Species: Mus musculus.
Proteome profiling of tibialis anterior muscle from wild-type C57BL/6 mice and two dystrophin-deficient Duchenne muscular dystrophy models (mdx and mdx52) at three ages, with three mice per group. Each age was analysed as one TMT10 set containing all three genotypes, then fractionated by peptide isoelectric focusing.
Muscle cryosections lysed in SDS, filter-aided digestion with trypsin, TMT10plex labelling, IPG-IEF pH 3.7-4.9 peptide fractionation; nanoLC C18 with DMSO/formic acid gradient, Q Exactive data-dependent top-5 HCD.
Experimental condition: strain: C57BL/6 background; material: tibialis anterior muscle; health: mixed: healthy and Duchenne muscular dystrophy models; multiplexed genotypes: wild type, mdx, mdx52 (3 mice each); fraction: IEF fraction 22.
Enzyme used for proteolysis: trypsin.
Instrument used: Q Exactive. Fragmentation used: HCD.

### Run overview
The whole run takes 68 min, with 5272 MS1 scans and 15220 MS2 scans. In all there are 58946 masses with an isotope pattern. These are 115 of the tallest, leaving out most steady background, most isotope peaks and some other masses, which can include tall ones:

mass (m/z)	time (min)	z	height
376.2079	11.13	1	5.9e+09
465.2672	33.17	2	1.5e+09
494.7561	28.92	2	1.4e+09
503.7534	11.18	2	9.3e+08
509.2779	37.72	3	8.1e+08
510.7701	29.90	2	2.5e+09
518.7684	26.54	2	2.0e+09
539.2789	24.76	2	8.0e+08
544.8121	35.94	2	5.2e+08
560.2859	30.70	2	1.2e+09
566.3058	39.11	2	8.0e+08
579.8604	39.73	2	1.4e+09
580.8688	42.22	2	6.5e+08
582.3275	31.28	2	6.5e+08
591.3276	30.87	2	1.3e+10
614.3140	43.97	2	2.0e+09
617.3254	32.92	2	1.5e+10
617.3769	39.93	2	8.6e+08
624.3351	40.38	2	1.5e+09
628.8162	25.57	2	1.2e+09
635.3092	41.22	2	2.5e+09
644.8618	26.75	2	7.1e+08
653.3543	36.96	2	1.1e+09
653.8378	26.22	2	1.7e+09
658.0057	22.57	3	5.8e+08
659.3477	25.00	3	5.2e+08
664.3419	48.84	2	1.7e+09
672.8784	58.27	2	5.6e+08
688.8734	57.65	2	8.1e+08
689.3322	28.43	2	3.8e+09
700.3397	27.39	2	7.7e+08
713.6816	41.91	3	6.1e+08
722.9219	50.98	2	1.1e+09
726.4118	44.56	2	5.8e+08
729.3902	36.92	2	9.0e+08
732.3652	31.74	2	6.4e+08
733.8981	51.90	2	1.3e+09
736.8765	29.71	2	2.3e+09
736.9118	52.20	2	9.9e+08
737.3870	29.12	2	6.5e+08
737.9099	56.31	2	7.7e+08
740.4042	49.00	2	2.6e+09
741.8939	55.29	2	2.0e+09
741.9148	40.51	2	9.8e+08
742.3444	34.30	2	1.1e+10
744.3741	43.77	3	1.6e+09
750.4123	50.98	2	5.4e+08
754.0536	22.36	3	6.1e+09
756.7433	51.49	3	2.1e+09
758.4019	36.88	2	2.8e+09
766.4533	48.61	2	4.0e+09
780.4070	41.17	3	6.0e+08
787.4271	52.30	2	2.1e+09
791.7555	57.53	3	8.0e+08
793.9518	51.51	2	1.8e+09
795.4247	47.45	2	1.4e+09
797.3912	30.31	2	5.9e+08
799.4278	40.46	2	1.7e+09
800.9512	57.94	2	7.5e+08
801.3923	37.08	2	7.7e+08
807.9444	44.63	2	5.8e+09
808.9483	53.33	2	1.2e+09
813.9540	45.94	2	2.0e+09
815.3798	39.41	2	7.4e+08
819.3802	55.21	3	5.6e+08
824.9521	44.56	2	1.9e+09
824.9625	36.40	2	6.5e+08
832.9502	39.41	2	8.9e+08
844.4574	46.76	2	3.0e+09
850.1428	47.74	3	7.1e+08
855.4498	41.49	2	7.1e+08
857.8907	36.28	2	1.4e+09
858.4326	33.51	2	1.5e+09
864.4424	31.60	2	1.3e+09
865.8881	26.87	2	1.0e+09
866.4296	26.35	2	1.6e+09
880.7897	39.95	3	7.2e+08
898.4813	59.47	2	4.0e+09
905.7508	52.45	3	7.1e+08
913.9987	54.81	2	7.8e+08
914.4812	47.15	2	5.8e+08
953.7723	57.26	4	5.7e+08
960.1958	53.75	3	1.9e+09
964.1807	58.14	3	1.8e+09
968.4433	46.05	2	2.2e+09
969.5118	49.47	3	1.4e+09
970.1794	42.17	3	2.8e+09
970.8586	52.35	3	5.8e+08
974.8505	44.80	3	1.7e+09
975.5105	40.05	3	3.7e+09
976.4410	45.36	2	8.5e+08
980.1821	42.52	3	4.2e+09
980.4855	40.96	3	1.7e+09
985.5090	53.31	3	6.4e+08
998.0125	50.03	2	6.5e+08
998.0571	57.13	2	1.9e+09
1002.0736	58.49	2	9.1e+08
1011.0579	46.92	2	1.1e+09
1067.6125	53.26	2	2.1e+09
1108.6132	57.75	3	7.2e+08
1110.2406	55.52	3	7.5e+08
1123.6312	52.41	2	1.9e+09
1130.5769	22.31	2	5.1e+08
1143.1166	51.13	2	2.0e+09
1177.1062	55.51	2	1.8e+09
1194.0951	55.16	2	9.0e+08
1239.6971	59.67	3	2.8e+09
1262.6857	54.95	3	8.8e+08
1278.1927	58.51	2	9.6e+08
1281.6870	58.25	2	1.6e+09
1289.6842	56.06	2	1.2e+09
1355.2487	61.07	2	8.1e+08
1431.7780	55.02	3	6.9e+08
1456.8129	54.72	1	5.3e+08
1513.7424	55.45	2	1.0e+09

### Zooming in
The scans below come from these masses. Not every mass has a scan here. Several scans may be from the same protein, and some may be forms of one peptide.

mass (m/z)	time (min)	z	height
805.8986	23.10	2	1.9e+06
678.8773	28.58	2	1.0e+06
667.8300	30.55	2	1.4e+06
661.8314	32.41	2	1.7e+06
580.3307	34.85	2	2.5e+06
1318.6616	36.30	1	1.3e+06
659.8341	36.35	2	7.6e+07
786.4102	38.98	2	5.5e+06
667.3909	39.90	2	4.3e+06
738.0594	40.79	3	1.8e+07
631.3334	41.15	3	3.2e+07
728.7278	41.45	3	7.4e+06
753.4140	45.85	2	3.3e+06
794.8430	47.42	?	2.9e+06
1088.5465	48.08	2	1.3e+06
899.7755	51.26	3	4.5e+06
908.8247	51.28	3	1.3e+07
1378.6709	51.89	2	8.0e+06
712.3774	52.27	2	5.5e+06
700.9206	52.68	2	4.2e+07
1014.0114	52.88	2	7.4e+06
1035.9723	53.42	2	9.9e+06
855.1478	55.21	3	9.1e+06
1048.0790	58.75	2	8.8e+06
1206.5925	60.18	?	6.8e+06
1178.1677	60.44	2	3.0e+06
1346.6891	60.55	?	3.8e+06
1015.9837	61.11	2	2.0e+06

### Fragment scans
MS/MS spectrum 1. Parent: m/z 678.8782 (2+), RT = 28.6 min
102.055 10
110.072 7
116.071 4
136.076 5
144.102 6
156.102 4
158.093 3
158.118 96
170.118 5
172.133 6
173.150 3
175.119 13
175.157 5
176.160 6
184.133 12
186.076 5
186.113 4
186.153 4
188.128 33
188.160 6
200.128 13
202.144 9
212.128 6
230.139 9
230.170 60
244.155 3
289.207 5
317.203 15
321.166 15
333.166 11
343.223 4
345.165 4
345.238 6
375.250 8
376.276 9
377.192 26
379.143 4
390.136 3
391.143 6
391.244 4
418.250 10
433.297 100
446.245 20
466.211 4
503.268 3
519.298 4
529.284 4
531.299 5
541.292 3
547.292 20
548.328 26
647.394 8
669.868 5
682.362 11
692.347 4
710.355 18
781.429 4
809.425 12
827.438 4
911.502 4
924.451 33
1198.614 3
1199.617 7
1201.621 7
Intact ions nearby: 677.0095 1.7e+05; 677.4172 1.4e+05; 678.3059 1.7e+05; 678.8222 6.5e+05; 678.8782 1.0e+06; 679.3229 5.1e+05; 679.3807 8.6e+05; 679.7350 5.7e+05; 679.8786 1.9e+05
Best candidate: (tmt)-SETYVN(deam)GK(tmt)
Match confidence: 99%
From: Kinesin-like protein KIF1B (Kif1b, Q60575)
Fragment annotation:
m/z 102.055: imm E
m/z 136.076: imm Y
m/z 230.170: intact tag
m/z 289.207: a(1)
m/z 317.203: b(1)
m/z 376.276: y(1)
m/z 418.250: a(2)
m/z 433.297: y(2)
m/z 446.245: b(2)
m/z 519.298: a(3)
m/z 529.284: b(3)-H2O
m/z 531.299: y(3)-NH3
m/z 547.292: b(3)
m/z 548.328: y(3)
m/z 647.394: y(4)
m/z 669.868: parent-H2O++
m/z 682.362: a(4)
m/z 692.347: b(4)-H2O
m/z 710.355: b(4)
m/z 781.429: a(5)
m/z 809.425: b(5)
m/z 911.502: y(6)
m/z 924.451: b(6)

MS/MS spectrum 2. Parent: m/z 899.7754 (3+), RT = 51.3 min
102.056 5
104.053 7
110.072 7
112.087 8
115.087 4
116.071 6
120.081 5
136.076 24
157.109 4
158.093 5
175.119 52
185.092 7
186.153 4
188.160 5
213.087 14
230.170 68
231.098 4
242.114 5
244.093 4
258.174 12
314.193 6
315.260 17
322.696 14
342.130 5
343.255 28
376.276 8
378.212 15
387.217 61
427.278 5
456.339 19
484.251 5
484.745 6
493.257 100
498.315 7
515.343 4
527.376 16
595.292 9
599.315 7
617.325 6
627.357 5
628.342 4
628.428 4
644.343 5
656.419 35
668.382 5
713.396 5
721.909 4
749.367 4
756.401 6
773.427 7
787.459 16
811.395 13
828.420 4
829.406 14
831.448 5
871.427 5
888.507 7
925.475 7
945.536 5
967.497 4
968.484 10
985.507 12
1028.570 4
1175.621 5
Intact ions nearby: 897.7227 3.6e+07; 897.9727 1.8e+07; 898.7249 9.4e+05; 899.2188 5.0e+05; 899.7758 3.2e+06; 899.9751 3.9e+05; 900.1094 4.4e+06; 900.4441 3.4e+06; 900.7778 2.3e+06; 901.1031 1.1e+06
Best candidate: (tmt)-ILAQ(deam)MTGTEYMQDPDEEALRR
Match confidence: 99%
From: LIM domain-binding protein 3 (Ldb3, Q9JKS4)
Fragment annotation:
m/z 102.056: imm E
m/z 104.053: imm M
m/z 112.087: imm R-NH3
m/z 136.076: imm Y
m/z 157.109: y(1)-H2O
m/z 158.093: y(1)-NH3
m/z 175.119: y(1)
m/z 185.092: internal DP-CO
m/z 213.087: internal DP
m/z 230.170: intact tag
m/z 231.098: internal TE
m/z 244.093: internal QD
m/z 258.174: y(4)++
m/z 314.193: y(2)-NH3
m/z 315.260: a(1)
m/z 322.696: y(5)++
m/z 342.130: internal PDE
m/z 343.255: b(1)
m/z 378.212: y(6)-H2O++
m/z 387.217: y(6)++
m/z 427.278: y(3)-NH3
m/z 456.339: b(2)
m/z 484.251: y(8)-H2O++
m/z 484.745: y(8)-NH3++
m/z 493.257: y(8)++
m/z 498.315: y(4)-NH3
m/z 515.343: y(4)
m/z 527.376: b(3)
m/z 627.357: y(5)-NH3
m/z 628.428: a(4)
m/z 656.419: b(4)
m/z 756.401: y(6)-NH3
m/z 773.427: y(6)
m/z 787.459: b(5)
m/z 871.427: y(7)-NH3
m/z 888.507: b(6)
m/z 945.536: b(7)
m/z 967.497: y(8)-H2O
m/z 968.484: y(8)-NH3
m/z 985.507: y(8)
m/z 1028.570: b(8)-H2O
m/z 1175.621: b(9)

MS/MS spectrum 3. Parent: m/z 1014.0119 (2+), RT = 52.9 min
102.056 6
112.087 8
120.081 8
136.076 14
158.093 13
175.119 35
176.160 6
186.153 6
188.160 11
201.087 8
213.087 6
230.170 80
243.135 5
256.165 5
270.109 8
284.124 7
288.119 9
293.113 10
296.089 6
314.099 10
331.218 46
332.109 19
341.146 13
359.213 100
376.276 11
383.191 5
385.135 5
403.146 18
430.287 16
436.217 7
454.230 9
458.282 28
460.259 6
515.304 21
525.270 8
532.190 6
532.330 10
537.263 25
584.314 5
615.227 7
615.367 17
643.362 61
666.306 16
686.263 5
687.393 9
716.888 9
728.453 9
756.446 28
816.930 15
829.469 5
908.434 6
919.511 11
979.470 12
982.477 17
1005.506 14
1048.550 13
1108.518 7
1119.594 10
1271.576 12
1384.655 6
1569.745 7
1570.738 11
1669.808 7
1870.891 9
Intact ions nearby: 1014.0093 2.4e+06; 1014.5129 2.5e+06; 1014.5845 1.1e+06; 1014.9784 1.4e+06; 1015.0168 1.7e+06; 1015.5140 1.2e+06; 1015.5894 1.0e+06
Best candidate: (tmt)-EVGQIYEALEETSSSR
Match confidence: 99%
From: Interferon-induced very large GTPase 1 (Gvin1, Q80SU7)
Fragment annotation:
m/z 102.056: imm E
m/z 112.087: imm R-NH3
m/z 136.076: imm Y
m/z 158.093: y(1)-NH3
m/z 175.119: y(1)
m/z 201.087: internal EA
m/z 230.170: intact tag
m/z 243.135: internal LE
m/z 293.113: internal YE
m/z 331.218: a(1)
m/z 359.213: b(1)
m/z 430.287: a(2)
m/z 436.217: y(4)
m/z 458.282: b(2)
m/z 515.304: b(3)
m/z 537.263: y(5)
m/z 615.367: a(4)
m/z 643.362: b(4)
m/z 666.306: y(6)
m/z 728.453: a(5)
m/z 756.446: b(5)
m/z 908.434: y(8)
m/z 919.511: b(6)
m/z 979.470: y(9)
m/z 1005.506: parent-NH3++
m/z 1048.550: b(7)
m/z 1108.518: y(10)
m/z 1119.594: b(8)
m/z 1271.576: y(11)
m/z 1384.655: y(12)
m/z 1569.745: y(14)
m/z 1570.738: y(14) 13C

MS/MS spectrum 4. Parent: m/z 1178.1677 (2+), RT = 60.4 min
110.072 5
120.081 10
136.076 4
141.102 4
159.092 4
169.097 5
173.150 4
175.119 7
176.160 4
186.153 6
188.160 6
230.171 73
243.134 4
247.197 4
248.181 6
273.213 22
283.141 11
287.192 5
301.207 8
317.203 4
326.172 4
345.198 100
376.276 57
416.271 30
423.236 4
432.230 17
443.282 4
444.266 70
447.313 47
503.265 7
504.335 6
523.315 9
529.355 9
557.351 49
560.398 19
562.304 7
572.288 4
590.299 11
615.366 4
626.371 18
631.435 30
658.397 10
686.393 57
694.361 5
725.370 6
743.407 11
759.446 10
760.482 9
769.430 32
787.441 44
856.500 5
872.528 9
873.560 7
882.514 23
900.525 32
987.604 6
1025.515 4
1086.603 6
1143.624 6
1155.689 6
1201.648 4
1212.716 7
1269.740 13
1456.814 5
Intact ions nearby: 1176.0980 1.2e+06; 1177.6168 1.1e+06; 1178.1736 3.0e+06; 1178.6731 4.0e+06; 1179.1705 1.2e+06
Best candidate: (tmt)-DVLETLWGGPANLEAIAK(tmt)
Match confidence: 99%
From: Ethylmalonyl-CoA decarboxylase (Echdc1, Q9D9V3)
Fragment annotation:
m/z 141.102: internal PA-CO
m/z 159.092: imm W
m/z 169.097: internal PA
m/z 230.171: intact tag
m/z 243.134: internal LE
m/z 283.141: internal PAN
m/z 317.203: a(1)
m/z 345.198: b(1)
m/z 376.276: y(1)
m/z 416.271: a(2)
m/z 444.266: b(2)
m/z 447.313: y(2)
m/z 529.355: a(3)
m/z 557.351: b(3)
m/z 560.398: y(3)
m/z 626.371: y(11)-H2O++
m/z 631.435: y(4)
m/z 658.397: a(4)
m/z 686.393: b(4)
m/z 759.446: a(5)
m/z 760.482: y(5)
m/z 769.430: b(5)-H2O
m/z 787.441: b(5)
m/z 872.528: a(6)
m/z 873.560: y(6)
m/z 882.514: b(6)-H2O
m/z 900.525: b(6)
m/z 987.604: y(7)
m/z 1086.603: b(7)
m/z 1143.624: b(8)
m/z 1155.689: y(9)
m/z 1212.716: y(10)
m/z 1269.740: y(11)

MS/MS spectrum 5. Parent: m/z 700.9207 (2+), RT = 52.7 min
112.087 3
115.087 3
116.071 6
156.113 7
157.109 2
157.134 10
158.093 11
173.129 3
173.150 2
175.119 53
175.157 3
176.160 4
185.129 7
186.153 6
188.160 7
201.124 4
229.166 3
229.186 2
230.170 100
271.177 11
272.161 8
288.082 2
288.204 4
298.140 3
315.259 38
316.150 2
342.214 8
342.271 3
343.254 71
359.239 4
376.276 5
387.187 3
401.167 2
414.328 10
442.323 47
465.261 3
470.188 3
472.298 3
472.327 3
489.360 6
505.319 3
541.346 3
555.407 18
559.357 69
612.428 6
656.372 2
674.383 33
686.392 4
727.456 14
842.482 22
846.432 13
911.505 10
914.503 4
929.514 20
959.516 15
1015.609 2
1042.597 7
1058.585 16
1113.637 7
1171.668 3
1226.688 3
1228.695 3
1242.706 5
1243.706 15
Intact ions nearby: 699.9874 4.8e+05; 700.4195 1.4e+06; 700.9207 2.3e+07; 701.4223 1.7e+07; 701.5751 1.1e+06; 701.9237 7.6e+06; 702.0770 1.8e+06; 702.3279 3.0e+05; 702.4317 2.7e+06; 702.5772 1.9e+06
Best candidate: (tmt)-LVLGDN(deam)SLAIR
Match confidence: 99%
From: Aspartate aminotransferase, cytoplasmic (Got1, P05201)
Fragment annotation:
m/z 112.087: imm R-NH3
m/z 157.109: y(1)-H2O
m/z 157.134: internal LA-CO
m/z 158.093: y(1)-NH3
m/z 173.129: internal SL-CO
m/z 175.119: y(1)
m/z 185.129: internal LA
m/z 201.124: internal SL
m/z 230.170: intact tag
m/z 271.177: y(2)-NH3
m/z 272.161: internal SLA
m/z 288.082: internal GDN(deam)
m/z 288.204: y(2)
m/z 298.140: internal N(deam)SL-H2O
m/z 315.259: a(1)
m/z 316.150: internal N(deam)SL
m/z 342.214: y(3)-NH3
m/z 343.254: b(1)
m/z 359.239: y(3)
m/z 387.187: internal N(deam)SLA
m/z 401.167: internal LGDN(deam)
m/z 414.328: a(2)
m/z 442.323: b(2)
m/z 472.327: y(4)
m/z 541.346: y(5)-H2O
m/z 555.407: b(3)
m/z 559.357: y(5)
m/z 612.428: b(4)
m/z 656.372: y(6)-H2O
m/z 674.383: y(6)
m/z 727.456: b(5)
m/z 842.482: b(6)
m/z 846.432: y(8)
m/z 911.505: b(7)-H2O
m/z 929.514: b(7)
m/z 959.516: y(9)
m/z 1042.597: b(8)
m/z 1058.585: y(10)
m/z 1113.637: b(9)

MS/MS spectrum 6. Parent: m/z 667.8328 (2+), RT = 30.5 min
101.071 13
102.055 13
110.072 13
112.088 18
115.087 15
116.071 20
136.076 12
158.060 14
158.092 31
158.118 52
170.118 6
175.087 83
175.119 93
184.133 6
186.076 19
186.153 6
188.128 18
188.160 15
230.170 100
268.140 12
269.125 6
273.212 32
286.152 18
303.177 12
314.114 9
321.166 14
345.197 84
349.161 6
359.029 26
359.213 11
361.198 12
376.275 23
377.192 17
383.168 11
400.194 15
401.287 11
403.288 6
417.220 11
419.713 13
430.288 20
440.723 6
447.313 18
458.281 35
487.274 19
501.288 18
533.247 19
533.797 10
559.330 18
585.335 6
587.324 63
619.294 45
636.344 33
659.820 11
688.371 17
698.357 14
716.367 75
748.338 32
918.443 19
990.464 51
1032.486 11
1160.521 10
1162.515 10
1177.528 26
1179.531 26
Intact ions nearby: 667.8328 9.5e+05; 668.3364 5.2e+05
Best candidate: (tmt)-DLEEW(ox)NQR
Match confidence: 90%
From: Clathrin light chain B (Cltb, Q6IRU5)
Fragment annotation:
m/z 101.071: imm Q
m/z 102.055: imm E
m/z 112.088: imm R-NH3
m/z 158.092: y(1)-NH3
m/z 175.119: y(1)
m/z 230.170: intact tag
m/z 286.152: y(2)-NH3
m/z 303.177: y(2)
m/z 345.197: b(1)
m/z 400.194: y(3)-NH3
m/z 417.220: y(3)
m/z 430.288: a(2)
m/z 458.281: b(2)
m/z 559.330: a(3)
m/z 587.324: b(3)
m/z 619.294: y(4)
m/z 688.371: a(4)
m/z 698.357: b(4)-H2O
m/z 716.367: b(4)
m/z 748.338: y(5)
m/z 918.443: b(5)
m/z 990.464: y(7)
m/z 1032.486: b(6)

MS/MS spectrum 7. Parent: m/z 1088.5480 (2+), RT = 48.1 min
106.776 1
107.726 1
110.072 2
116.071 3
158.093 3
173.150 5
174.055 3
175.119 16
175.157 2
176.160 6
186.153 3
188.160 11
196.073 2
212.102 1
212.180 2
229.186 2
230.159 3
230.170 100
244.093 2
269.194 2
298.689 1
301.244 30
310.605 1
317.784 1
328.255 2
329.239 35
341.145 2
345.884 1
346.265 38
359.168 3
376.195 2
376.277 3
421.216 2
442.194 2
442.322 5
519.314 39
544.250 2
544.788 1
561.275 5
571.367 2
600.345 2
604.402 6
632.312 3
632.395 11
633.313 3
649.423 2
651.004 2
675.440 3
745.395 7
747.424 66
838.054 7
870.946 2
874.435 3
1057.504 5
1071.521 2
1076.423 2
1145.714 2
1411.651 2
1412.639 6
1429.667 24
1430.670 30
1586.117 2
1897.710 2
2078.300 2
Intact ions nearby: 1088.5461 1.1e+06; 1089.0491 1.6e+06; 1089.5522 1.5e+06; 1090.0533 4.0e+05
Best candidate: (tmt)-VW(kyn)LDPNETNEIANANSR
Match confidence: 90%
From: Large ribosomal subunit protein eL19 (Rpl19, P84099)
Fragment annotation:
m/z 158.093: y(1)-NH3
m/z 175.119: y(1)
m/z 212.102: internal PN
m/z 230.170: intact tag
m/z 244.093: internal NE
m/z 301.244: a(1)
m/z 329.239: b(1)
m/z 341.145: internal PNE
m/z 359.168: y(3)-NH3
m/z 376.195: y(3)
m/z 442.194: internal PNET
m/z 519.314: b(2)
m/z 544.250: y(5)-NH3
m/z 561.275: y(5)
m/z 604.402: a(3)
m/z 632.312: y(6)
m/z 632.395: b(3)
m/z 745.395: y(7)
m/z 747.424: b(4)
m/z 874.435: y(8)
m/z 1071.521: y(10)-H2O
m/z 1411.651: y(13)-H2O
m/z 1412.639: y(13)-NH3
m/z 1429.667: y(13)
m/z 1430.670: y(13) 13C

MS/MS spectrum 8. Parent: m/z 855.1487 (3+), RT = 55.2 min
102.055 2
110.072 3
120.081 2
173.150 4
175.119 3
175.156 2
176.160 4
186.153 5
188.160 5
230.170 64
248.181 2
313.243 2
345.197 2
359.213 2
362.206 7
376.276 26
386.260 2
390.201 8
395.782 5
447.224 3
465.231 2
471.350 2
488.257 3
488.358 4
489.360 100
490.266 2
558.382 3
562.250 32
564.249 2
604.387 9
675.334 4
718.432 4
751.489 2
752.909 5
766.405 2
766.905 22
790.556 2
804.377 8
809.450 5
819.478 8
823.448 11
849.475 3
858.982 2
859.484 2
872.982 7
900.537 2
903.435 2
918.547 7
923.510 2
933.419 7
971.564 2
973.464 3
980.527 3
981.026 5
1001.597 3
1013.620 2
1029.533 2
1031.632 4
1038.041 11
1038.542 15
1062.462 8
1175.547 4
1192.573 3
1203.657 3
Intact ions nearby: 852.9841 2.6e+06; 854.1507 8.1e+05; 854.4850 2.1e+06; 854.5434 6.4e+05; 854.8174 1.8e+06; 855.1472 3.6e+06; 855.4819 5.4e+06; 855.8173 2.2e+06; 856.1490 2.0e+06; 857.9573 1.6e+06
Best candidate: (tmt)-C(cam)GDLEEELK(tmt)IVTNN(deam)LK(tmt)
Match confidence: 99%
From: Tropomyosin beta chain (Tpm2, P58774)
Fragment annotation:
m/z 102.055: imm E
m/z 230.170: intact tag
m/z 362.206: a(1)
m/z 376.276: y(1)
m/z 390.201: b(1)
m/z 447.224: b(2)
m/z 471.350: y(2)-H2O
m/z 489.360: y(2)
m/z 562.250: b(3)
m/z 604.387: y(3)
m/z 675.334: b(4)
m/z 718.432: y(4)
m/z 751.489: y(9)++
m/z 766.905: b(9)++
m/z 804.377: b(5)
m/z 819.478: y(5)
m/z 823.448: b(10)++
m/z 849.475: parent-NH3+++
m/z 872.982: b(11)++
m/z 900.537: y(6)-H2O
m/z 918.547: y(6)
m/z 923.510: b(12)++
m/z 933.419: b(6)
m/z 980.527: b(13)++
m/z 981.026: b(13)++ 13C
m/z 1001.597: y(13)++
m/z 1013.620: y(7)-H2O
m/z 1029.533: b(14)-NH3++
m/z 1031.632: y(7)
m/z 1038.041: b(14)++
m/z 1038.542: b(14)++ 13C
m/z 1062.462: b(7)
m/z 1175.547: b(8)

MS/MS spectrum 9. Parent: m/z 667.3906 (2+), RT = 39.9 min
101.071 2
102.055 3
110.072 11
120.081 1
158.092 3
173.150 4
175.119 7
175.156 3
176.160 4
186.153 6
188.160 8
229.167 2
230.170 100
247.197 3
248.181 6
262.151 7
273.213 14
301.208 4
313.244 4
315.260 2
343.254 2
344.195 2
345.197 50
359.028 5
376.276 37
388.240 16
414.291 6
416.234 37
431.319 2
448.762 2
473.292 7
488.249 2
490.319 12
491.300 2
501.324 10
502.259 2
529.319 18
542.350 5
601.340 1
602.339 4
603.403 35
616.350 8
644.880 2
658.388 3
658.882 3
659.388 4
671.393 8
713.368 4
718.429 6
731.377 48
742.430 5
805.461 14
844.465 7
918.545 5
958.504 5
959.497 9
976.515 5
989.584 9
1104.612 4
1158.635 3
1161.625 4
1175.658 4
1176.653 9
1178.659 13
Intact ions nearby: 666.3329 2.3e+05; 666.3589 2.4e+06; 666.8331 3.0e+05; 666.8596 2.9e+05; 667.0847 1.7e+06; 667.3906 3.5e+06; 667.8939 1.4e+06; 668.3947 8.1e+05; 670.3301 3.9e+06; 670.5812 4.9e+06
Best candidate: (tmt)-DALSDLNK(tmt)
Match confidence: 99%
From: Fibronectin type III domain-containing protein 1 (Fndc1, A0A6I8MWX0)
Fragment annotation:
m/z 230.170: intact tag
m/z 345.197: b(1)
m/z 376.276: y(1)
m/z 388.240: a(2)
m/z 416.234: b(2)
m/z 473.292: y(2)-NH3
m/z 490.319: y(2)
m/z 501.324: a(3)
m/z 529.319: b(3)
m/z 603.403: y(3)
m/z 616.350: b(4)
m/z 658.388: parent-H2O++
m/z 658.882: parent-NH3++
m/z 659.388: parent-NH3++ 13C
m/z 713.368: b(5)-H2O
m/z 718.429: y(4)
m/z 731.377: b(5)
m/z 805.461: y(5)
m/z 844.465: b(6)
m/z 918.545: y(6)
m/z 958.504: b(7)
m/z 989.584: y(7)

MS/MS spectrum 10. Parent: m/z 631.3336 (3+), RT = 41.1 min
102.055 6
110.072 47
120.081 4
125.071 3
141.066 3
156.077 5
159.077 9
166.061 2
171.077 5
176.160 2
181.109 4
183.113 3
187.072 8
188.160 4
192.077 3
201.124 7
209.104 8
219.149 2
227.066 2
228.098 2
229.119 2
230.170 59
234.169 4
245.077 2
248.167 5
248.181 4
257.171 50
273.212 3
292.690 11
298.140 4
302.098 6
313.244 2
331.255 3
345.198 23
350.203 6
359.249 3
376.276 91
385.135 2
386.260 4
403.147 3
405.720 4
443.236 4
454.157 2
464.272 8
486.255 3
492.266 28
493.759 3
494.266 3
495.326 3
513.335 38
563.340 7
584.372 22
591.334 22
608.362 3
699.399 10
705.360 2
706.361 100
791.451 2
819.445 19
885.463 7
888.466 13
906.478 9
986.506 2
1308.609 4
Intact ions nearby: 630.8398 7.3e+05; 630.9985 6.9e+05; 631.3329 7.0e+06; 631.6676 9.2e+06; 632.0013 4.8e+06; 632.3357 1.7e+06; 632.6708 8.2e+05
Best candidate: (tmt)-DFVDLSTGEDAHK(tmt)
Match confidence: 99%
From: Translation initiation factor eIF2 assembly protein (Cdc123, Q8CII2)
Fragment annotation:
m/z 102.055: imm E
m/z 110.072: imm H
m/z 120.081: imm F
m/z 141.066: internal TG-H2O
m/z 159.077: internal TG
m/z 181.109: internal AH-CO
m/z 183.113: internal LS-H2O
m/z 187.072: internal GE
m/z 201.124: internal LS
m/z 209.104: internal AH
m/z 227.066: internal ED-H2O
m/z 229.119: internal DL
m/z 230.170: intact tag
m/z 245.077: internal ED
m/z 257.171: y(2)++
m/z 292.690: y(3)++
m/z 302.098: internal GED
m/z 345.198: b(1)
m/z 350.203: y(4)++
m/z 359.249: y(1)-NH3
m/z 376.276: y(1)
m/z 403.147: internal TGED
m/z 405.720: y(5)-H2O++
m/z 443.236: y(6)++
m/z 464.272: a(2)
m/z 492.266: b(2)
m/z 493.759: y(7)++
m/z 494.266: y(7)++ 13C
m/z 495.326: y(2)-H2O
m/z 513.335: y(2)
m/z 563.340: a(3)
m/z 584.372: y(3)
m/z 591.334: b(3)
m/z 699.399: y(4)
m/z 706.361: b(4)
m/z 791.451: a(5)
m/z 819.445: b(5)
m/z 885.463: y(6)
m/z 888.466: b(6)-H2O
m/z 906.478: b(6)
m/z 986.506: y(7)
m/z 1308.609: b(10)

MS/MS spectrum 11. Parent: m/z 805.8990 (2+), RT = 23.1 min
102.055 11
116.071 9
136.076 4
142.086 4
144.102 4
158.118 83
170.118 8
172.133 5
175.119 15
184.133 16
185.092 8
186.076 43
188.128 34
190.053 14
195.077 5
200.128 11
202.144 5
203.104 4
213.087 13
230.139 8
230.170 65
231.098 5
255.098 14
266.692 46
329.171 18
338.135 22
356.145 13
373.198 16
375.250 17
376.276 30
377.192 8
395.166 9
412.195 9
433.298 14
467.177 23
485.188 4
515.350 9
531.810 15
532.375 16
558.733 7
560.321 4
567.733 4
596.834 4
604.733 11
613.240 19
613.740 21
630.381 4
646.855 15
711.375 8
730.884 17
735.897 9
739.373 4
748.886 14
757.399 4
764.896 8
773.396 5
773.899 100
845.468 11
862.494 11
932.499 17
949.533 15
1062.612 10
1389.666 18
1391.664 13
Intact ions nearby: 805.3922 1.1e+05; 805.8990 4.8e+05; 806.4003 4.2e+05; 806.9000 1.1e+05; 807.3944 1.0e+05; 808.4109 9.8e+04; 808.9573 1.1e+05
Best candidate: (ac)-M(ox)ETELSSQDRK(tmt)
Match confidence: 99%
From: Autophagy-related protein 13 (Atg13, Q91YI1)
Fragment annotation:
m/z 102.055: imm E
m/z 190.053: b(1)
m/z 230.170: intact tag
m/z 255.098: b(2)-CH4SO
m/z 356.145: b(3)-CH4SO
m/z 376.276: y(1)
m/z 485.188: b(4)-CH4SO
m/z 515.350: y(2)-NH3
m/z 531.810: y(7)++
m/z 532.375: y(2)
m/z 630.381: y(3)-NH3
m/z 646.855: y(9)++
m/z 711.375: y(10)++
m/z 773.899: parent-CH4SO++
m/z 845.468: y(5)-NH3
m/z 862.494: y(5)
m/z 932.499: y(6)-NH3
m/z 949.533: y(6)
m/z 1062.612: y(7)

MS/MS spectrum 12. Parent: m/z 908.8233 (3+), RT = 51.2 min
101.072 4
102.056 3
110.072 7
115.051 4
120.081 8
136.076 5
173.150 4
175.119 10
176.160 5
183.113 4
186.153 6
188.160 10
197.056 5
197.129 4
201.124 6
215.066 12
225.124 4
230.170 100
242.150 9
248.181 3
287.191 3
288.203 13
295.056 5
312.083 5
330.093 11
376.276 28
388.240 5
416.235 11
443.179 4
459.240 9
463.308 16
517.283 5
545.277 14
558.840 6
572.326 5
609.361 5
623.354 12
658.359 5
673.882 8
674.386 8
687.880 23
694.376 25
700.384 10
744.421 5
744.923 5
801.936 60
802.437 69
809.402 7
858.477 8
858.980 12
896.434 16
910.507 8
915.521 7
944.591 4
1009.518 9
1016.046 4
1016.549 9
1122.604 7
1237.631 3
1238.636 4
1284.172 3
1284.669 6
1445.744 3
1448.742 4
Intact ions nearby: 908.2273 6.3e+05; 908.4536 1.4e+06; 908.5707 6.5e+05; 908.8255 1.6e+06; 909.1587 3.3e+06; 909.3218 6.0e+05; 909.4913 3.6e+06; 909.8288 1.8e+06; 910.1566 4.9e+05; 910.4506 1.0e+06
Best candidate: (tmt)-GEEITK(tmt)EEIDILSDAC(cam)SK(tmt)
Match confidence: 99%
From: Mitochondrial proton/calcium exchanger protein (Letm1, Q9Z2I0)
Fragment annotation:
m/z 102.056: imm E
m/z 230.170: intact tag
m/z 287.191: b(1)
m/z 376.276: y(1)
m/z 388.240: a(2)
m/z 416.235: b(2)
m/z 463.308: y(2)
m/z 517.283: a(3)
m/z 545.277: b(3)
m/z 558.840: b(6)++
m/z 623.354: b(7)++
m/z 658.359: b(4)
m/z 687.880: b(8)++
m/z 694.376: y(4)
m/z 744.421: b(9)++
m/z 744.923: b(9)++ 13C
m/z 801.936: b(10)++
m/z 802.437: b(10)++ 13C
m/z 809.402: y(5)
m/z 858.477: b(11)++
m/z 858.980: b(11)++ 13C
m/z 896.434: y(6)
m/z 1009.518: y(7)
m/z 1016.046: b(14)++
m/z 1016.549: b(14)++ 13C
m/z 1122.604: y(8)
m/z 1237.631: y(9)
m/z 1238.636: y(9) 13C

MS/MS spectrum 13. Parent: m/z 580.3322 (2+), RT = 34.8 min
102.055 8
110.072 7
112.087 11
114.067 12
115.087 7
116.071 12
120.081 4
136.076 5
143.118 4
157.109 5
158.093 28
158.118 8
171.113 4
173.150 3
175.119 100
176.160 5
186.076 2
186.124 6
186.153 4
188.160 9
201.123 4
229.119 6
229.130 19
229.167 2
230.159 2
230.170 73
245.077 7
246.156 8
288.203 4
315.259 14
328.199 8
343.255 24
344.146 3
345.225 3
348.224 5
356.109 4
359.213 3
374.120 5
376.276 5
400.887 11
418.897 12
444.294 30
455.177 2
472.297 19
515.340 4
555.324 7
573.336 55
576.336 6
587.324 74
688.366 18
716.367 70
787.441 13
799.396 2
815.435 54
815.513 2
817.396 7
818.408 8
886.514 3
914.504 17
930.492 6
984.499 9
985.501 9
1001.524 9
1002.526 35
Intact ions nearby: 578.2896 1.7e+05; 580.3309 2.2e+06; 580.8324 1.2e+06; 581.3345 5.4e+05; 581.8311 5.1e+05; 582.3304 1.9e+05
Best candidate: (tmt)-LEDEVVAR
Match confidence: 99%
From: Chromodomain-helicase-DNA-binding protein 8 (Chd8, Q09XV5)
Fragment annotation:
m/z 102.055: imm E
m/z 112.087: imm R-NH3
m/z 143.118: internal VA-CO
m/z 157.109: y(1)-H2O
m/z 158.093: y(1)-NH3
m/z 171.113: internal VA
m/z 175.119: y(1)
m/z 201.123: internal EV-CO
m/z 229.119: internal EV
m/z 229.130: y(2)-NH3
m/z 230.170: intact tag
m/z 245.077: internal ED
m/z 246.156: y(2)
m/z 315.259: a(1)
m/z 328.199: y(3)-NH3
m/z 343.255: b(1)
m/z 344.146: internal DEV
m/z 345.225: y(3)
m/z 356.109: internal EDE-H2O
m/z 374.120: internal EDE
m/z 444.294: y(4)
m/z 472.297: b(2)
m/z 555.324: y(5)-H2O
m/z 573.336: y(5)
m/z 587.324: b(3)
m/z 688.366: y(6)
m/z 716.367: b(4)
m/z 787.441: a(5)
m/z 799.396: y(7)-H2O
m/z 815.435: b(5)
m/z 886.514: a(6)
m/z 914.504: b(6)

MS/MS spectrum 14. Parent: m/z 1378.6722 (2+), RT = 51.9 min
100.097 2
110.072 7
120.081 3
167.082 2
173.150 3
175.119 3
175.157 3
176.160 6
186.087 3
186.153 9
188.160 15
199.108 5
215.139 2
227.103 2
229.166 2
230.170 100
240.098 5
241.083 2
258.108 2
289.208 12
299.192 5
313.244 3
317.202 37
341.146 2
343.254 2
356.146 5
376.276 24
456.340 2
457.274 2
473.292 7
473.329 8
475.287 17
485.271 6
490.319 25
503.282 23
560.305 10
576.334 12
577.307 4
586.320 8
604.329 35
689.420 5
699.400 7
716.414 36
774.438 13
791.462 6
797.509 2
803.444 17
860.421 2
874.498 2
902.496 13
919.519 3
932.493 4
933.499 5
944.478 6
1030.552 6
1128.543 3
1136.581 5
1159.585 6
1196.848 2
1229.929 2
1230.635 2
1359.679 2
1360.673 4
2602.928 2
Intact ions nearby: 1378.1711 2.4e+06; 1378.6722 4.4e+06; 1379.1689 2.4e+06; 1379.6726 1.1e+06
Best candidate: (tmt)-SWTLGQQEAEMEGFESPENK(tmt) at M+1
Match confidence: 99%
From: EH domain-binding protein 1-like protein 1 (Ehbp1l1, Q99MS7)
Fragment annotation:
m/z 120.081: imm F
m/z 186.087: internal GQ
m/z 199.108: internal PE-CO
m/z 215.139: internal TL
m/z 227.103: internal PE
m/z 230.170: intact tag
m/z 240.098: internal QE-H2O
m/z 258.108: internal QE
m/z 289.208: a(1)
m/z 317.202: b(1)
m/z 341.146: internal PEN
m/z 376.276: y(1)
m/z 473.292: y(2)-NH3
m/z 475.287: a(2)
m/z 485.271: b(2)-H2O
m/z 490.319: y(2)
m/z 503.282: b(2)
m/z 576.334: a(3)
m/z 586.320: b(3)-H2O
m/z 604.329: b(3)
m/z 699.400: b(4)-H2O
m/z 716.414: y(4)
m/z 774.438: b(5)
m/z 803.444: y(5)
m/z 874.498: a(6)
m/z 902.496: b(6)
m/z 932.493: y(6)
m/z 933.499: y(6) 13C
m/z 1030.552: b(7)
m/z 1136.581: y(8)
m/z 1159.585: b(8)
m/z 1230.635: b(9)
m/z 1359.679: b(10)
m/z 1360.673: b(10) 13C

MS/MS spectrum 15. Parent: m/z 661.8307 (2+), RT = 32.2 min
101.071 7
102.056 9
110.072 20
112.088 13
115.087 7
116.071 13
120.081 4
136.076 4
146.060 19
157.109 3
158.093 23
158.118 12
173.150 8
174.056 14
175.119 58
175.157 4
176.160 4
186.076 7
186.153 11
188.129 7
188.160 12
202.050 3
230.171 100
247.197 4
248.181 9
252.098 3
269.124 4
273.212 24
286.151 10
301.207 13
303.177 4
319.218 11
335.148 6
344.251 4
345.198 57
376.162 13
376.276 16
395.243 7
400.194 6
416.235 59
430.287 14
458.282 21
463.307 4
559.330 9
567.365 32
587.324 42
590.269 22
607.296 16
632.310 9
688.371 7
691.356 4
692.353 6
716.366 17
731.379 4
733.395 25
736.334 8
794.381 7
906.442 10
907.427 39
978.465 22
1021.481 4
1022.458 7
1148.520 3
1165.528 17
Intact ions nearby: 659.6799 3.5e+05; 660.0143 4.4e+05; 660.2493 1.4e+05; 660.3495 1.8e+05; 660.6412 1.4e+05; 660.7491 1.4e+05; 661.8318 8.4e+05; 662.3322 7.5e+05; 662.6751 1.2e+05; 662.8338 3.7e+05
Against scan 6, the neutral mass is about 12.00 Da lighter. The peaks in common include scan 6's b(1), b(2), b(3), b(4), y(1) and y(2). Shifted by that mass: scan 6's b(5) to 906.442, y(4) to 607.296, y(5) to 736.334, y(7) to 978.465.
Best candidate: (tmt)-DLEEW(kyn)NQR
Match confidence: 90%
From: Clathrin light chain B (Cltb, Q6IRU5)
Fragment annotation:
m/z 101.071: imm Q
m/z 102.056: imm E
m/z 112.088: imm R-NH3
m/z 157.109: y(1)-H2O
m/z 158.093: y(1)-NH3
m/z 175.119: y(1)
m/z 230.171: intact tag
m/z 286.151: y(2)-NH3
m/z 303.177: y(2)
m/z 345.198: b(1)
m/z 400.194: y(3)-NH3
m/z 430.287: a(2)
m/z 458.282: b(2)
m/z 559.330: a(3)
m/z 587.324: b(3)
m/z 590.269: y(4)-NH3
m/z 607.296: y(4)
m/z 688.371: a(4)
m/z 716.366: b(4)
m/z 736.334: y(5)
m/z 906.442: b(5)
m/z 978.465: y(7)

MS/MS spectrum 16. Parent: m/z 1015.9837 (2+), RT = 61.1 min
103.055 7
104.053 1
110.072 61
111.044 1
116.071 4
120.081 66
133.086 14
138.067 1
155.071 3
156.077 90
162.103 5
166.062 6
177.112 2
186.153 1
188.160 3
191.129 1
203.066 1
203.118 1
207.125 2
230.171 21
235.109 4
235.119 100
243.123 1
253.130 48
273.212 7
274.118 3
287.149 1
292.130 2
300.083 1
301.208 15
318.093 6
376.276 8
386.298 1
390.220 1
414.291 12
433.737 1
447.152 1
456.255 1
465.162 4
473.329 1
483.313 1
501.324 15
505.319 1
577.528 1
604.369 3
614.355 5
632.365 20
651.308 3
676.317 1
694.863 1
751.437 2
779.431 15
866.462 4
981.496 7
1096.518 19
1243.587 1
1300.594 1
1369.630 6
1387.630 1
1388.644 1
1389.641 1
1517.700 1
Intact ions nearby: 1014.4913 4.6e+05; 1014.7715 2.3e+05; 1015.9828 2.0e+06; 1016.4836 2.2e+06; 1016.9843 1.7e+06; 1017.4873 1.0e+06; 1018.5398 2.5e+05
Best candidate: (tmt)-ALSMFSDDFGSFMLPH
Match confidence: 99%
From: Heat shock protein beta-7 (Hspb7, P35385)
Fragment annotation:
m/z 104.053: imm M
m/z 110.072: imm H
m/z 120.081: imm F
m/z 138.067: y(1)-H2O
m/z 156.077: y(1)
m/z 203.066: internal SD
m/z 230.171: intact tag
m/z 235.109: internal FS
m/z 235.119: y(2)-H2O
m/z 253.130: y(2)
m/z 273.212: a(1)
m/z 274.118: internal FGS-H2O
m/z 292.130: internal FGS
m/z 300.083: internal SDD-H2O
m/z 301.208: b(1)
m/z 318.093: internal SDD
m/z 386.298: a(2)
m/z 414.291: b(2)
m/z 465.162: internal FSDD
m/z 473.329: a(3)
m/z 483.313: b(3)-H2O
m/z 501.324: b(3)
m/z 604.369: a(4)
m/z 614.355: b(4)-H2O
m/z 632.365: b(4)
m/z 751.437: a(5)
m/z 779.431: b(5)
m/z 866.462: b(6)
m/z 981.496: b(7)
m/z 1096.518: b(8)
m/z 1243.587: b(9)
m/z 1369.630: b(11)-H2O
m/z 1387.630: b(11)
m/z 1388.644: b(11) 13C
m/z 1389.641: b(11) 13C2

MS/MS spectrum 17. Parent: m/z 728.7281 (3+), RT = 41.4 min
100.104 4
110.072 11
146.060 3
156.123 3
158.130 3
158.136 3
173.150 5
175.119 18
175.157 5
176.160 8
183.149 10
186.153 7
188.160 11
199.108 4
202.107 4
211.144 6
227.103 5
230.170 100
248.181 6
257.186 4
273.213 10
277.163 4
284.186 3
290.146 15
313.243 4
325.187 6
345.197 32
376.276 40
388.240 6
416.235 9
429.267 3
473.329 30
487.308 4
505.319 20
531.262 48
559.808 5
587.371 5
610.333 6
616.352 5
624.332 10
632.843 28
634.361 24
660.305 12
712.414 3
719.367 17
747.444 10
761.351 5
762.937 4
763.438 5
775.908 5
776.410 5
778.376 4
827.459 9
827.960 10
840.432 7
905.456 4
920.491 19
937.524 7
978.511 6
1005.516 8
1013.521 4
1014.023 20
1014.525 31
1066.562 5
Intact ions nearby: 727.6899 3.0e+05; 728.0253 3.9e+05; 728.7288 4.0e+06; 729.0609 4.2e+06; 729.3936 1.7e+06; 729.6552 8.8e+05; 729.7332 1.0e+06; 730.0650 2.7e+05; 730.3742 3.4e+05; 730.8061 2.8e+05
Best candidate: (tmt)-DADETK(tmt)EW(kyn)IEEK(tmt)
Match confidence: 90%
From: Spectrin alpha chain, non-erythrocytic 1 (Sptan1, P16546)
Fragment annotation:
m/z 230.170: intact tag
m/z 345.197: b(1)
m/z 376.276: y(1)
m/z 388.240: a(2)
m/z 416.235: b(2)
m/z 487.308: y(2)-H2O
m/z 505.319: y(2)
m/z 531.262: b(3)
m/z 559.808: b(6)++
m/z 616.352: y(3)-H2O
m/z 624.332: b(7)++
m/z 634.361: y(3)
m/z 660.305: b(4)
m/z 712.414: y(7)++
m/z 719.367: b(8)++
m/z 747.444: y(4)
m/z 761.351: b(5)
m/z 762.937: y(8)++
m/z 763.438: y(8)++ 13C
m/z 775.908: b(9)++
m/z 776.410: b(9)++ 13C
m/z 827.459: y(9)++
m/z 827.960: y(9)++ 13C
m/z 840.432: b(10)++
m/z 920.491: y(11)++
m/z 937.524: y(5)
m/z 1066.562: y(6)

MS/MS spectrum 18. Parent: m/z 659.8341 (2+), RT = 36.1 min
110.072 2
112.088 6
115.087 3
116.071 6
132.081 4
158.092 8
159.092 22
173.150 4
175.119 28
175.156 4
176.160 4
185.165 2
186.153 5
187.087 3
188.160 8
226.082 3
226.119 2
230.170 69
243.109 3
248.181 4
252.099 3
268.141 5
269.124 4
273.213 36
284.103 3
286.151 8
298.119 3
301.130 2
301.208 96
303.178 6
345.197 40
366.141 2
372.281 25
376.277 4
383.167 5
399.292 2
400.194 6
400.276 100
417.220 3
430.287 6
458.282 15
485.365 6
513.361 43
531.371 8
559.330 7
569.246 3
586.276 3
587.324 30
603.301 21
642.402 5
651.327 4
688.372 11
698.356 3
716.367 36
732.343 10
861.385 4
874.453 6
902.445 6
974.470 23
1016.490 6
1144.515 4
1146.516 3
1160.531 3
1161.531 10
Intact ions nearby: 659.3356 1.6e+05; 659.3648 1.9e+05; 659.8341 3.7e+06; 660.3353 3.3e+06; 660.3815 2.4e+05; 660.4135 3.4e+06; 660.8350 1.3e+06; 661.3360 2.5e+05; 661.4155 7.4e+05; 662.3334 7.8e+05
Compared with scan 15, the neutral mass is about 3.99 Da lighter. The peaks in common include scan 15's b(1), b(2), b(3), b(4), y(1) and y(2). Moved by the same mass: that scan's b(5) to 902.445, y(4) to 603.301, y(5) to 732.343, y(7) to 974.470.
Best candidate: (tmt)-DLEEWNQR
Match confidence: 99%
From: Clathrin light chain B (Cltb, Q6IRU5)
Fragment annotation:
m/z 112.088: imm R-NH3
m/z 158.092: y(1)-NH3
m/z 159.092: imm W
m/z 175.119: y(1)
m/z 230.170: intact tag
m/z 286.151: y(2)-NH3
m/z 303.178: y(2)
m/z 345.197: b(1)
m/z 400.194: y(3)-NH3
m/z 417.220: y(3)
m/z 430.287: a(2)
m/z 458.282: b(2)
m/z 559.330: a(3)
m/z 586.276: y(4)-NH3
m/z 587.324: b(3)
m/z 603.301: y(4)
m/z 651.327: parent-NH3++
m/z 688.372: a(4)
m/z 698.356: b(4)-H2O
m/z 716.367: b(4)
m/z 732.343: y(5)
m/z 861.385: y(6)
m/z 874.453: a(5)
m/z 902.445: b(5)
m/z 974.470: y(7)
m/z 1016.490: b(6)

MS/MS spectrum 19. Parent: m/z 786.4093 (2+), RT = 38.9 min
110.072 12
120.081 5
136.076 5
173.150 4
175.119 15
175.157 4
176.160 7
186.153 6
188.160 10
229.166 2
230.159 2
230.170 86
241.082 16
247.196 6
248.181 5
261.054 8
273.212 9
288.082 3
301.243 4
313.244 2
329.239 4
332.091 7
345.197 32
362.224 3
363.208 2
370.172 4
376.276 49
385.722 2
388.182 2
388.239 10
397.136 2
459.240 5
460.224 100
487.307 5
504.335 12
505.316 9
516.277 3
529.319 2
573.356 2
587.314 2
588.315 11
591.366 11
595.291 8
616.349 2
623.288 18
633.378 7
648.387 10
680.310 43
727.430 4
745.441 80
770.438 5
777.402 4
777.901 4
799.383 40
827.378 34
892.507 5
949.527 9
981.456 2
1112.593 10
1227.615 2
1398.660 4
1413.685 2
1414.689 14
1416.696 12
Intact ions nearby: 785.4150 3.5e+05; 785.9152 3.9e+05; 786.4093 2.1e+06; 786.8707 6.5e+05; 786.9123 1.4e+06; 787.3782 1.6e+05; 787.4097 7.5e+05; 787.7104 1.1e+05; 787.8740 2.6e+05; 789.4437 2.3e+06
Best candidate: (tmt)-DDYGFPGSQK(tmt)
Match confidence: 99%
From: Serine/threonine-protein kinase WNK1 (Wnk1, P83741)
Fragment annotation:
m/z 120.081: imm F
m/z 136.076: imm Y
m/z 230.170: intact tag
m/z 345.197: b(1)
m/z 370.172: internal PGSQ
m/z 376.276: y(1)
m/z 460.224: b(2)
m/z 487.307: y(2)-NH3
m/z 504.335: y(2)
m/z 573.356: y(3)-H2O
m/z 591.366: y(3)
m/z 595.291: a(3)
m/z 623.288: b(3)
m/z 648.387: y(4)
m/z 680.310: b(4)
m/z 727.430: y(5)-H2O
m/z 745.441: y(5)
m/z 777.402: parent-H2O++
m/z 777.901: parent-NH3++
m/z 799.383: a(5)
m/z 827.378: b(5)
m/z 892.507: y(6)
m/z 949.527: y(7)
m/z 981.456: b(7)
m/z 1112.593: y(8)
m/z 1227.615: y(9)

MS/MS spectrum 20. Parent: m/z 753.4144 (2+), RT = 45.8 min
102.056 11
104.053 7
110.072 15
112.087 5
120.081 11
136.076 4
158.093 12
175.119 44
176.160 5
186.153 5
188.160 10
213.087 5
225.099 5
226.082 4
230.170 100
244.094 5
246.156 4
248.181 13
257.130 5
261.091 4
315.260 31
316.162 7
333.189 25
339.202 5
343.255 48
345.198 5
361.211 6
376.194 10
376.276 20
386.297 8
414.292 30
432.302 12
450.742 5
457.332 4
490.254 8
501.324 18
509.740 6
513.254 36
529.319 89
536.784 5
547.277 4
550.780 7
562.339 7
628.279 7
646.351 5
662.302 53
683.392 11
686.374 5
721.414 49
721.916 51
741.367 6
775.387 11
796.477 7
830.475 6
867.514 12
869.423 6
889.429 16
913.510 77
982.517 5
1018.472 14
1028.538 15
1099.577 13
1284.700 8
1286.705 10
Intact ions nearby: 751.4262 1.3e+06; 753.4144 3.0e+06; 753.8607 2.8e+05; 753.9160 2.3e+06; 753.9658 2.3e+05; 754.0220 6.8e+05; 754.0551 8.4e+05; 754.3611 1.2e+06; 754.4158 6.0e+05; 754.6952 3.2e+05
Best candidate: (tmt)-LADM(ox)ALALESAR
Match confidence: 99%
From: Short-chain specific acyl-CoA dehydrogenase, mitochondrial (Acads, Q07417)
Fragment annotation:
m/z 102.056: imm E
m/z 104.053: imm M
m/z 112.087: imm R-NH3
m/z 158.093: y(1)-NH3
m/z 175.119: y(1)
m/z 230.170: intact tag
m/z 246.156: y(2)
m/z 315.260: a(1)
m/z 316.162: y(3)-NH3
m/z 333.189: y(3)
m/z 343.255: b(1)
m/z 386.297: a(2)
m/z 414.292: b(2)
m/z 501.324: a(3)
m/z 529.319: b(3)
m/z 646.351: y(6)
m/z 683.392: b(5)-CH4SO
m/z 721.414: parent-CH4SO++
m/z 721.916: parent-CH4SO++ 13C
m/z 796.477: b(6)-CH4SO
m/z 830.475: y(8)
m/z 867.514: b(7)-CH4SO
m/z 913.510: b(7)-H2O
m/z 1028.538: y(10)-CH4SO
m/z 1099.577: y(11)-CH4SO

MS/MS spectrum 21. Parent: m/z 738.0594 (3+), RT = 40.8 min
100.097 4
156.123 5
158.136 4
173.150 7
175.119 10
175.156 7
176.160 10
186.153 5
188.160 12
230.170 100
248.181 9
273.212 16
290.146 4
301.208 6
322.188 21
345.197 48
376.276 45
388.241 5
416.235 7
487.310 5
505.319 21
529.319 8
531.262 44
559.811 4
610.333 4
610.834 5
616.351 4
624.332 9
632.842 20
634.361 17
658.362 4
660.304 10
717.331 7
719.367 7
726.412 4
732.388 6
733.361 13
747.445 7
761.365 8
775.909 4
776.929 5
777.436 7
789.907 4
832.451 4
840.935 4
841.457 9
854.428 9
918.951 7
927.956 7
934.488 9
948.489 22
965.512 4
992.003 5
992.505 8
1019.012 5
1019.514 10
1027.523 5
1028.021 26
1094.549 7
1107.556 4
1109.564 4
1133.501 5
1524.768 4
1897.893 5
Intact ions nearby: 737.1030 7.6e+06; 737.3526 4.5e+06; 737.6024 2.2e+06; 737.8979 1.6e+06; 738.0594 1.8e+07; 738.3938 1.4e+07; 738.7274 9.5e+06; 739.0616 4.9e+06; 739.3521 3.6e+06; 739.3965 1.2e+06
Relative to scan 17, this peptide measures about 27.99 Da heavier. The peaks in common include scan 17's b(3), b(4), b(6)++, b(7)++, y(1), y(2), y(3) and y(4). Shifted by that mass, divided by the ion's charge: scan 17's b(8)++ to 733.361, b(9)++ to 789.907, b(10)++ to 854.428, y(5) to 965.512, y(6) to 1094.549.
Best candidate: (tmt)-DADETK(tmt)EW(diox)IEEK(tmt)
Match confidence: 90%
From: Spectrin alpha chain, non-erythrocytic 1 (Sptan1, P16546)
Fragment annotation:
m/z 230.170: intact tag
m/z 345.197: b(1)
m/z 376.276: y(1)
m/z 388.241: a(2)
m/z 416.235: b(2)
m/z 487.310: y(2)-H2O
m/z 505.319: y(2)
m/z 531.262: b(3)
m/z 559.811: b(6)++
m/z 616.351: y(3)-H2O
m/z 624.332: b(7)++
m/z 634.361: y(3)
m/z 660.304: b(4)
m/z 726.412: y(7)++
m/z 732.388: parent-NH3+++
m/z 733.361: b(8)++
m/z 747.445: y(4)
m/z 776.929: y(8)++
m/z 777.436: y(8)++ 13C
m/z 789.907: b(9)++
m/z 832.451: y(9)-H2O++
m/z 841.457: y(9)++
m/z 854.428: b(10)++
m/z 918.951: b(11)++
m/z 934.488: y(11)++
m/z 948.489: y(5)-NH3
m/z 965.512: y(5)
m/z 1094.549: y(6)

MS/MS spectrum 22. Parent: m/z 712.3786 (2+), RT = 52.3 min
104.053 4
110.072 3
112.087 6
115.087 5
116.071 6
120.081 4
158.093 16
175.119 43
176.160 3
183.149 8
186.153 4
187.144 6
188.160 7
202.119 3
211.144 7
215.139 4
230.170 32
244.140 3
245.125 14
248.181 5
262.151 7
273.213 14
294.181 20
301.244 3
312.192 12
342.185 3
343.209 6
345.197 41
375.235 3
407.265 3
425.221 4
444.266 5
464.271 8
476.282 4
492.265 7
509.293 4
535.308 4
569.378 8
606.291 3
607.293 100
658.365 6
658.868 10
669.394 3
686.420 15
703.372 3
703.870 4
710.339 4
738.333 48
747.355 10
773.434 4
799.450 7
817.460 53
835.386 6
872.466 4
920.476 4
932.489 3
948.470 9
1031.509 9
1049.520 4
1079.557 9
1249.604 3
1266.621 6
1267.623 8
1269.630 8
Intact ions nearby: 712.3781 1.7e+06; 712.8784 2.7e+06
Best candidate: (tmt)-DFN(deam)MPLTISR
Match confidence: 99%
From: LIM domain-binding protein 3 (Ldb3, Q9JKS4)
Fragment annotation:
m/z 104.053: imm M
m/z 112.087: imm R-NH3
m/z 120.081: imm F
m/z 158.093: y(1)-NH3
m/z 175.119: y(1)
m/z 183.149: internal PL-CO
m/z 187.144: internal LT-CO
m/z 211.144: internal PL
m/z 215.139: internal LT
m/z 230.170: intact tag
m/z 244.140: y(2)-H2O
m/z 245.125: y(2)-NH3
m/z 262.151: y(2)
m/z 294.181: internal PLT-H2O
m/z 312.192: internal PLT
m/z 342.185: internal MPL
m/z 345.197: b(1)
m/z 375.235: y(3)
m/z 464.271: a(2)
m/z 476.282: y(4)
m/z 492.265: b(2)
m/z 607.293: b(3)
m/z 669.394: y(6)-NH3
m/z 686.420: y(6)
m/z 703.372: parent-H2O++
m/z 703.870: parent-NH3++
m/z 710.339: a(4)
m/z 738.333: b(4)
m/z 799.450: y(7)-H2O
m/z 817.460: y(7)
m/z 835.386: b(5)
m/z 920.476: a(6)
m/z 932.489: y(8)
m/z 948.470: b(6)
m/z 1031.509: b(7)-H2O
m/z 1049.520: b(7)
m/z 1079.557: y(9)

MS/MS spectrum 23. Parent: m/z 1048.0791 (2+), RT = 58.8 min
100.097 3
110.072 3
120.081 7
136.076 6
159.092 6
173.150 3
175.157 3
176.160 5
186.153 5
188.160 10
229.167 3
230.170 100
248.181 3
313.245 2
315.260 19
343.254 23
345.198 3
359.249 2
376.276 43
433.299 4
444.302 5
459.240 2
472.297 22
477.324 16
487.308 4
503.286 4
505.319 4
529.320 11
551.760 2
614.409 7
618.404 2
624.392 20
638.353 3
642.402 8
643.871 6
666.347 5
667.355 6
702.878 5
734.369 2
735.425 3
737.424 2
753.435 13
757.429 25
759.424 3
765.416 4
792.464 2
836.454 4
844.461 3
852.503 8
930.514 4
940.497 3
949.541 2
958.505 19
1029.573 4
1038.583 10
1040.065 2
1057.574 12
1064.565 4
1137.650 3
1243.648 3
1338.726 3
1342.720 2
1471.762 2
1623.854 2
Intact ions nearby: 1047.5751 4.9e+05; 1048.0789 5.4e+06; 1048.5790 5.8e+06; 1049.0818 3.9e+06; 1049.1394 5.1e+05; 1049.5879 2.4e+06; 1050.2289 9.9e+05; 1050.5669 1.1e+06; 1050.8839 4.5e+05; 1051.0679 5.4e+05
Best candidate: (tmt)-IEGLDSNVWVEFTK(tmt)
Match confidence: 99%
From: Kynurenine--oxoglutarate transaminase 3 (Kyat3, Q71RI9)
Fragment annotation:
m/z 120.081: imm F
m/z 159.092: imm W
m/z 230.170: intact tag
m/z 315.260: a(1)
m/z 343.254: b(1)
m/z 359.249: y(1)-NH3
m/z 376.276: y(1)
m/z 444.302: a(2)
m/z 472.297: b(2)
m/z 477.324: y(2)
m/z 529.320: b(3)
m/z 614.409: a(4)
m/z 624.392: y(3)
m/z 642.402: b(4)
m/z 735.425: y(4)-H2O
m/z 753.435: y(4)
m/z 757.429: b(5)
m/z 844.461: b(6)
m/z 852.503: y(5)
m/z 930.514: a(7)
m/z 940.497: b(7)-H2O
m/z 958.505: b(7)
m/z 1029.573: a(8)
m/z 1038.583: y(6)
m/z 1057.574: b(8)
m/z 1137.650: y(7)
m/z 1243.648: b(9)
m/z 1338.726: y(9)
m/z 1342.720: b(10)
m/z 1471.762: b(11)
m/z 1623.854: y(12)

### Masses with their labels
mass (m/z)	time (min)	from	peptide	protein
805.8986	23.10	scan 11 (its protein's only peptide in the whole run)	(ac)-M(ox)ETELSSQDRK(tmt)	Atg13 (rests on one peptide)
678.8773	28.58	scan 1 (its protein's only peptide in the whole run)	(tmt)-SETYVN(deam)GK(tmt)	Kif1b (rests on one peptide)
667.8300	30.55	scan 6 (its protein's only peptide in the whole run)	(tmt)-DLEEW(ox)NQR	Cltb (rests on one peptide)
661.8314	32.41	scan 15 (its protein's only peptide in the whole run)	(tmt)-DLEEW(kyn)NQR	Cltb (rests on one peptide)
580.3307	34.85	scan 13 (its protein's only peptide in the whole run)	(tmt)-LEDEVVAR	Chd8 (rests on one peptide)
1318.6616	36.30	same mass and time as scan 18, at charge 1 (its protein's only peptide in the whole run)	(tmt)-DLEEWNQR	Cltb (rests on one peptide)
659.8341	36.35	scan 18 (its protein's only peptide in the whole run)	(tmt)-DLEEWNQR	Cltb (rests on one peptide)
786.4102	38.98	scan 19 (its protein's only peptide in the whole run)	(tmt)-DDYGFPGSQK(tmt)	Wnk1 (rests on one peptide)
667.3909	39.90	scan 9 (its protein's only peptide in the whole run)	(tmt)-DALSDLNK(tmt)	Fndc1 (rests on one peptide)
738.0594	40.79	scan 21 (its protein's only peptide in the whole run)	(tmt)-DADETK(tmt)EW(diox)IEEK(tmt)	Sptan1 (rests on one peptide)
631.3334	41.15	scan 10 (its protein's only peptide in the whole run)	(tmt)-DFVDLSTGEDAHK(tmt)	Cdc123 (rests on one peptide)
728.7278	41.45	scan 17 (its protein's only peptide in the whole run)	(tmt)-DADETK(tmt)EW(kyn)IEEK(tmt)	Sptan1 (rests on one peptide)
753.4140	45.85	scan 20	(tmt)-LADM(ox)ALALESAR	Acads
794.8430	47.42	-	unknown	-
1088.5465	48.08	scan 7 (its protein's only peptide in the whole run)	(tmt)-VW(kyn)LDPNETNEIANANSR	Rpl19 (rests on one peptide)
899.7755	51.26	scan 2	(tmt)-ILAQ(deam)MTGTEYMQDPDEEALRR	Ldb3
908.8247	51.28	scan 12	(tmt)-GEEITK(tmt)EEIDILSDAC(cam)SK(tmt)	Letm1
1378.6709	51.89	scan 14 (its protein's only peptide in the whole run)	(tmt)-SWTLGQQEAEMEGFESPENK(tmt) at M+1	Ehbp1l1 (rests on one peptide)
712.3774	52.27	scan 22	(tmt)-DFN(deam)MPLTISR	Ldb3
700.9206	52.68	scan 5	(tmt)-LVLGDN(deam)SLAIR	Got1
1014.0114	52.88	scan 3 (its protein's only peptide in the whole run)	(tmt)-EVGQIYEALEETSSSR	Gvin1 (rests on one peptide)
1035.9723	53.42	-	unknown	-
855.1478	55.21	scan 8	(tmt)-C(cam)GDLEEELK(tmt)IVTNN(deam)LK(tmt)	Tpm2
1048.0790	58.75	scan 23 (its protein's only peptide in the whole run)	(tmt)-IEGLDSNVWVEFTK(tmt)	Kyat3 (rests on one peptide)
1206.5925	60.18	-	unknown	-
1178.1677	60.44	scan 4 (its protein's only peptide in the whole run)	(tmt)-DVLETLWGGPANLEAIAK(tmt)	Echdc1 (rests on one peptide)
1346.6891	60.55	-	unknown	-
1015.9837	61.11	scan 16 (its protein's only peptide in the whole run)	(tmt)-ALSMFSDDFGSFMLPH	Hspb7 (rests on one peptide)

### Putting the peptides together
- Scans 2 and 22: 2 peptides of LIM domain-binding protein 3 (Ldb3, Q9JKS4). These scans cover residues 22-31 and 274-294 of its 723 residues.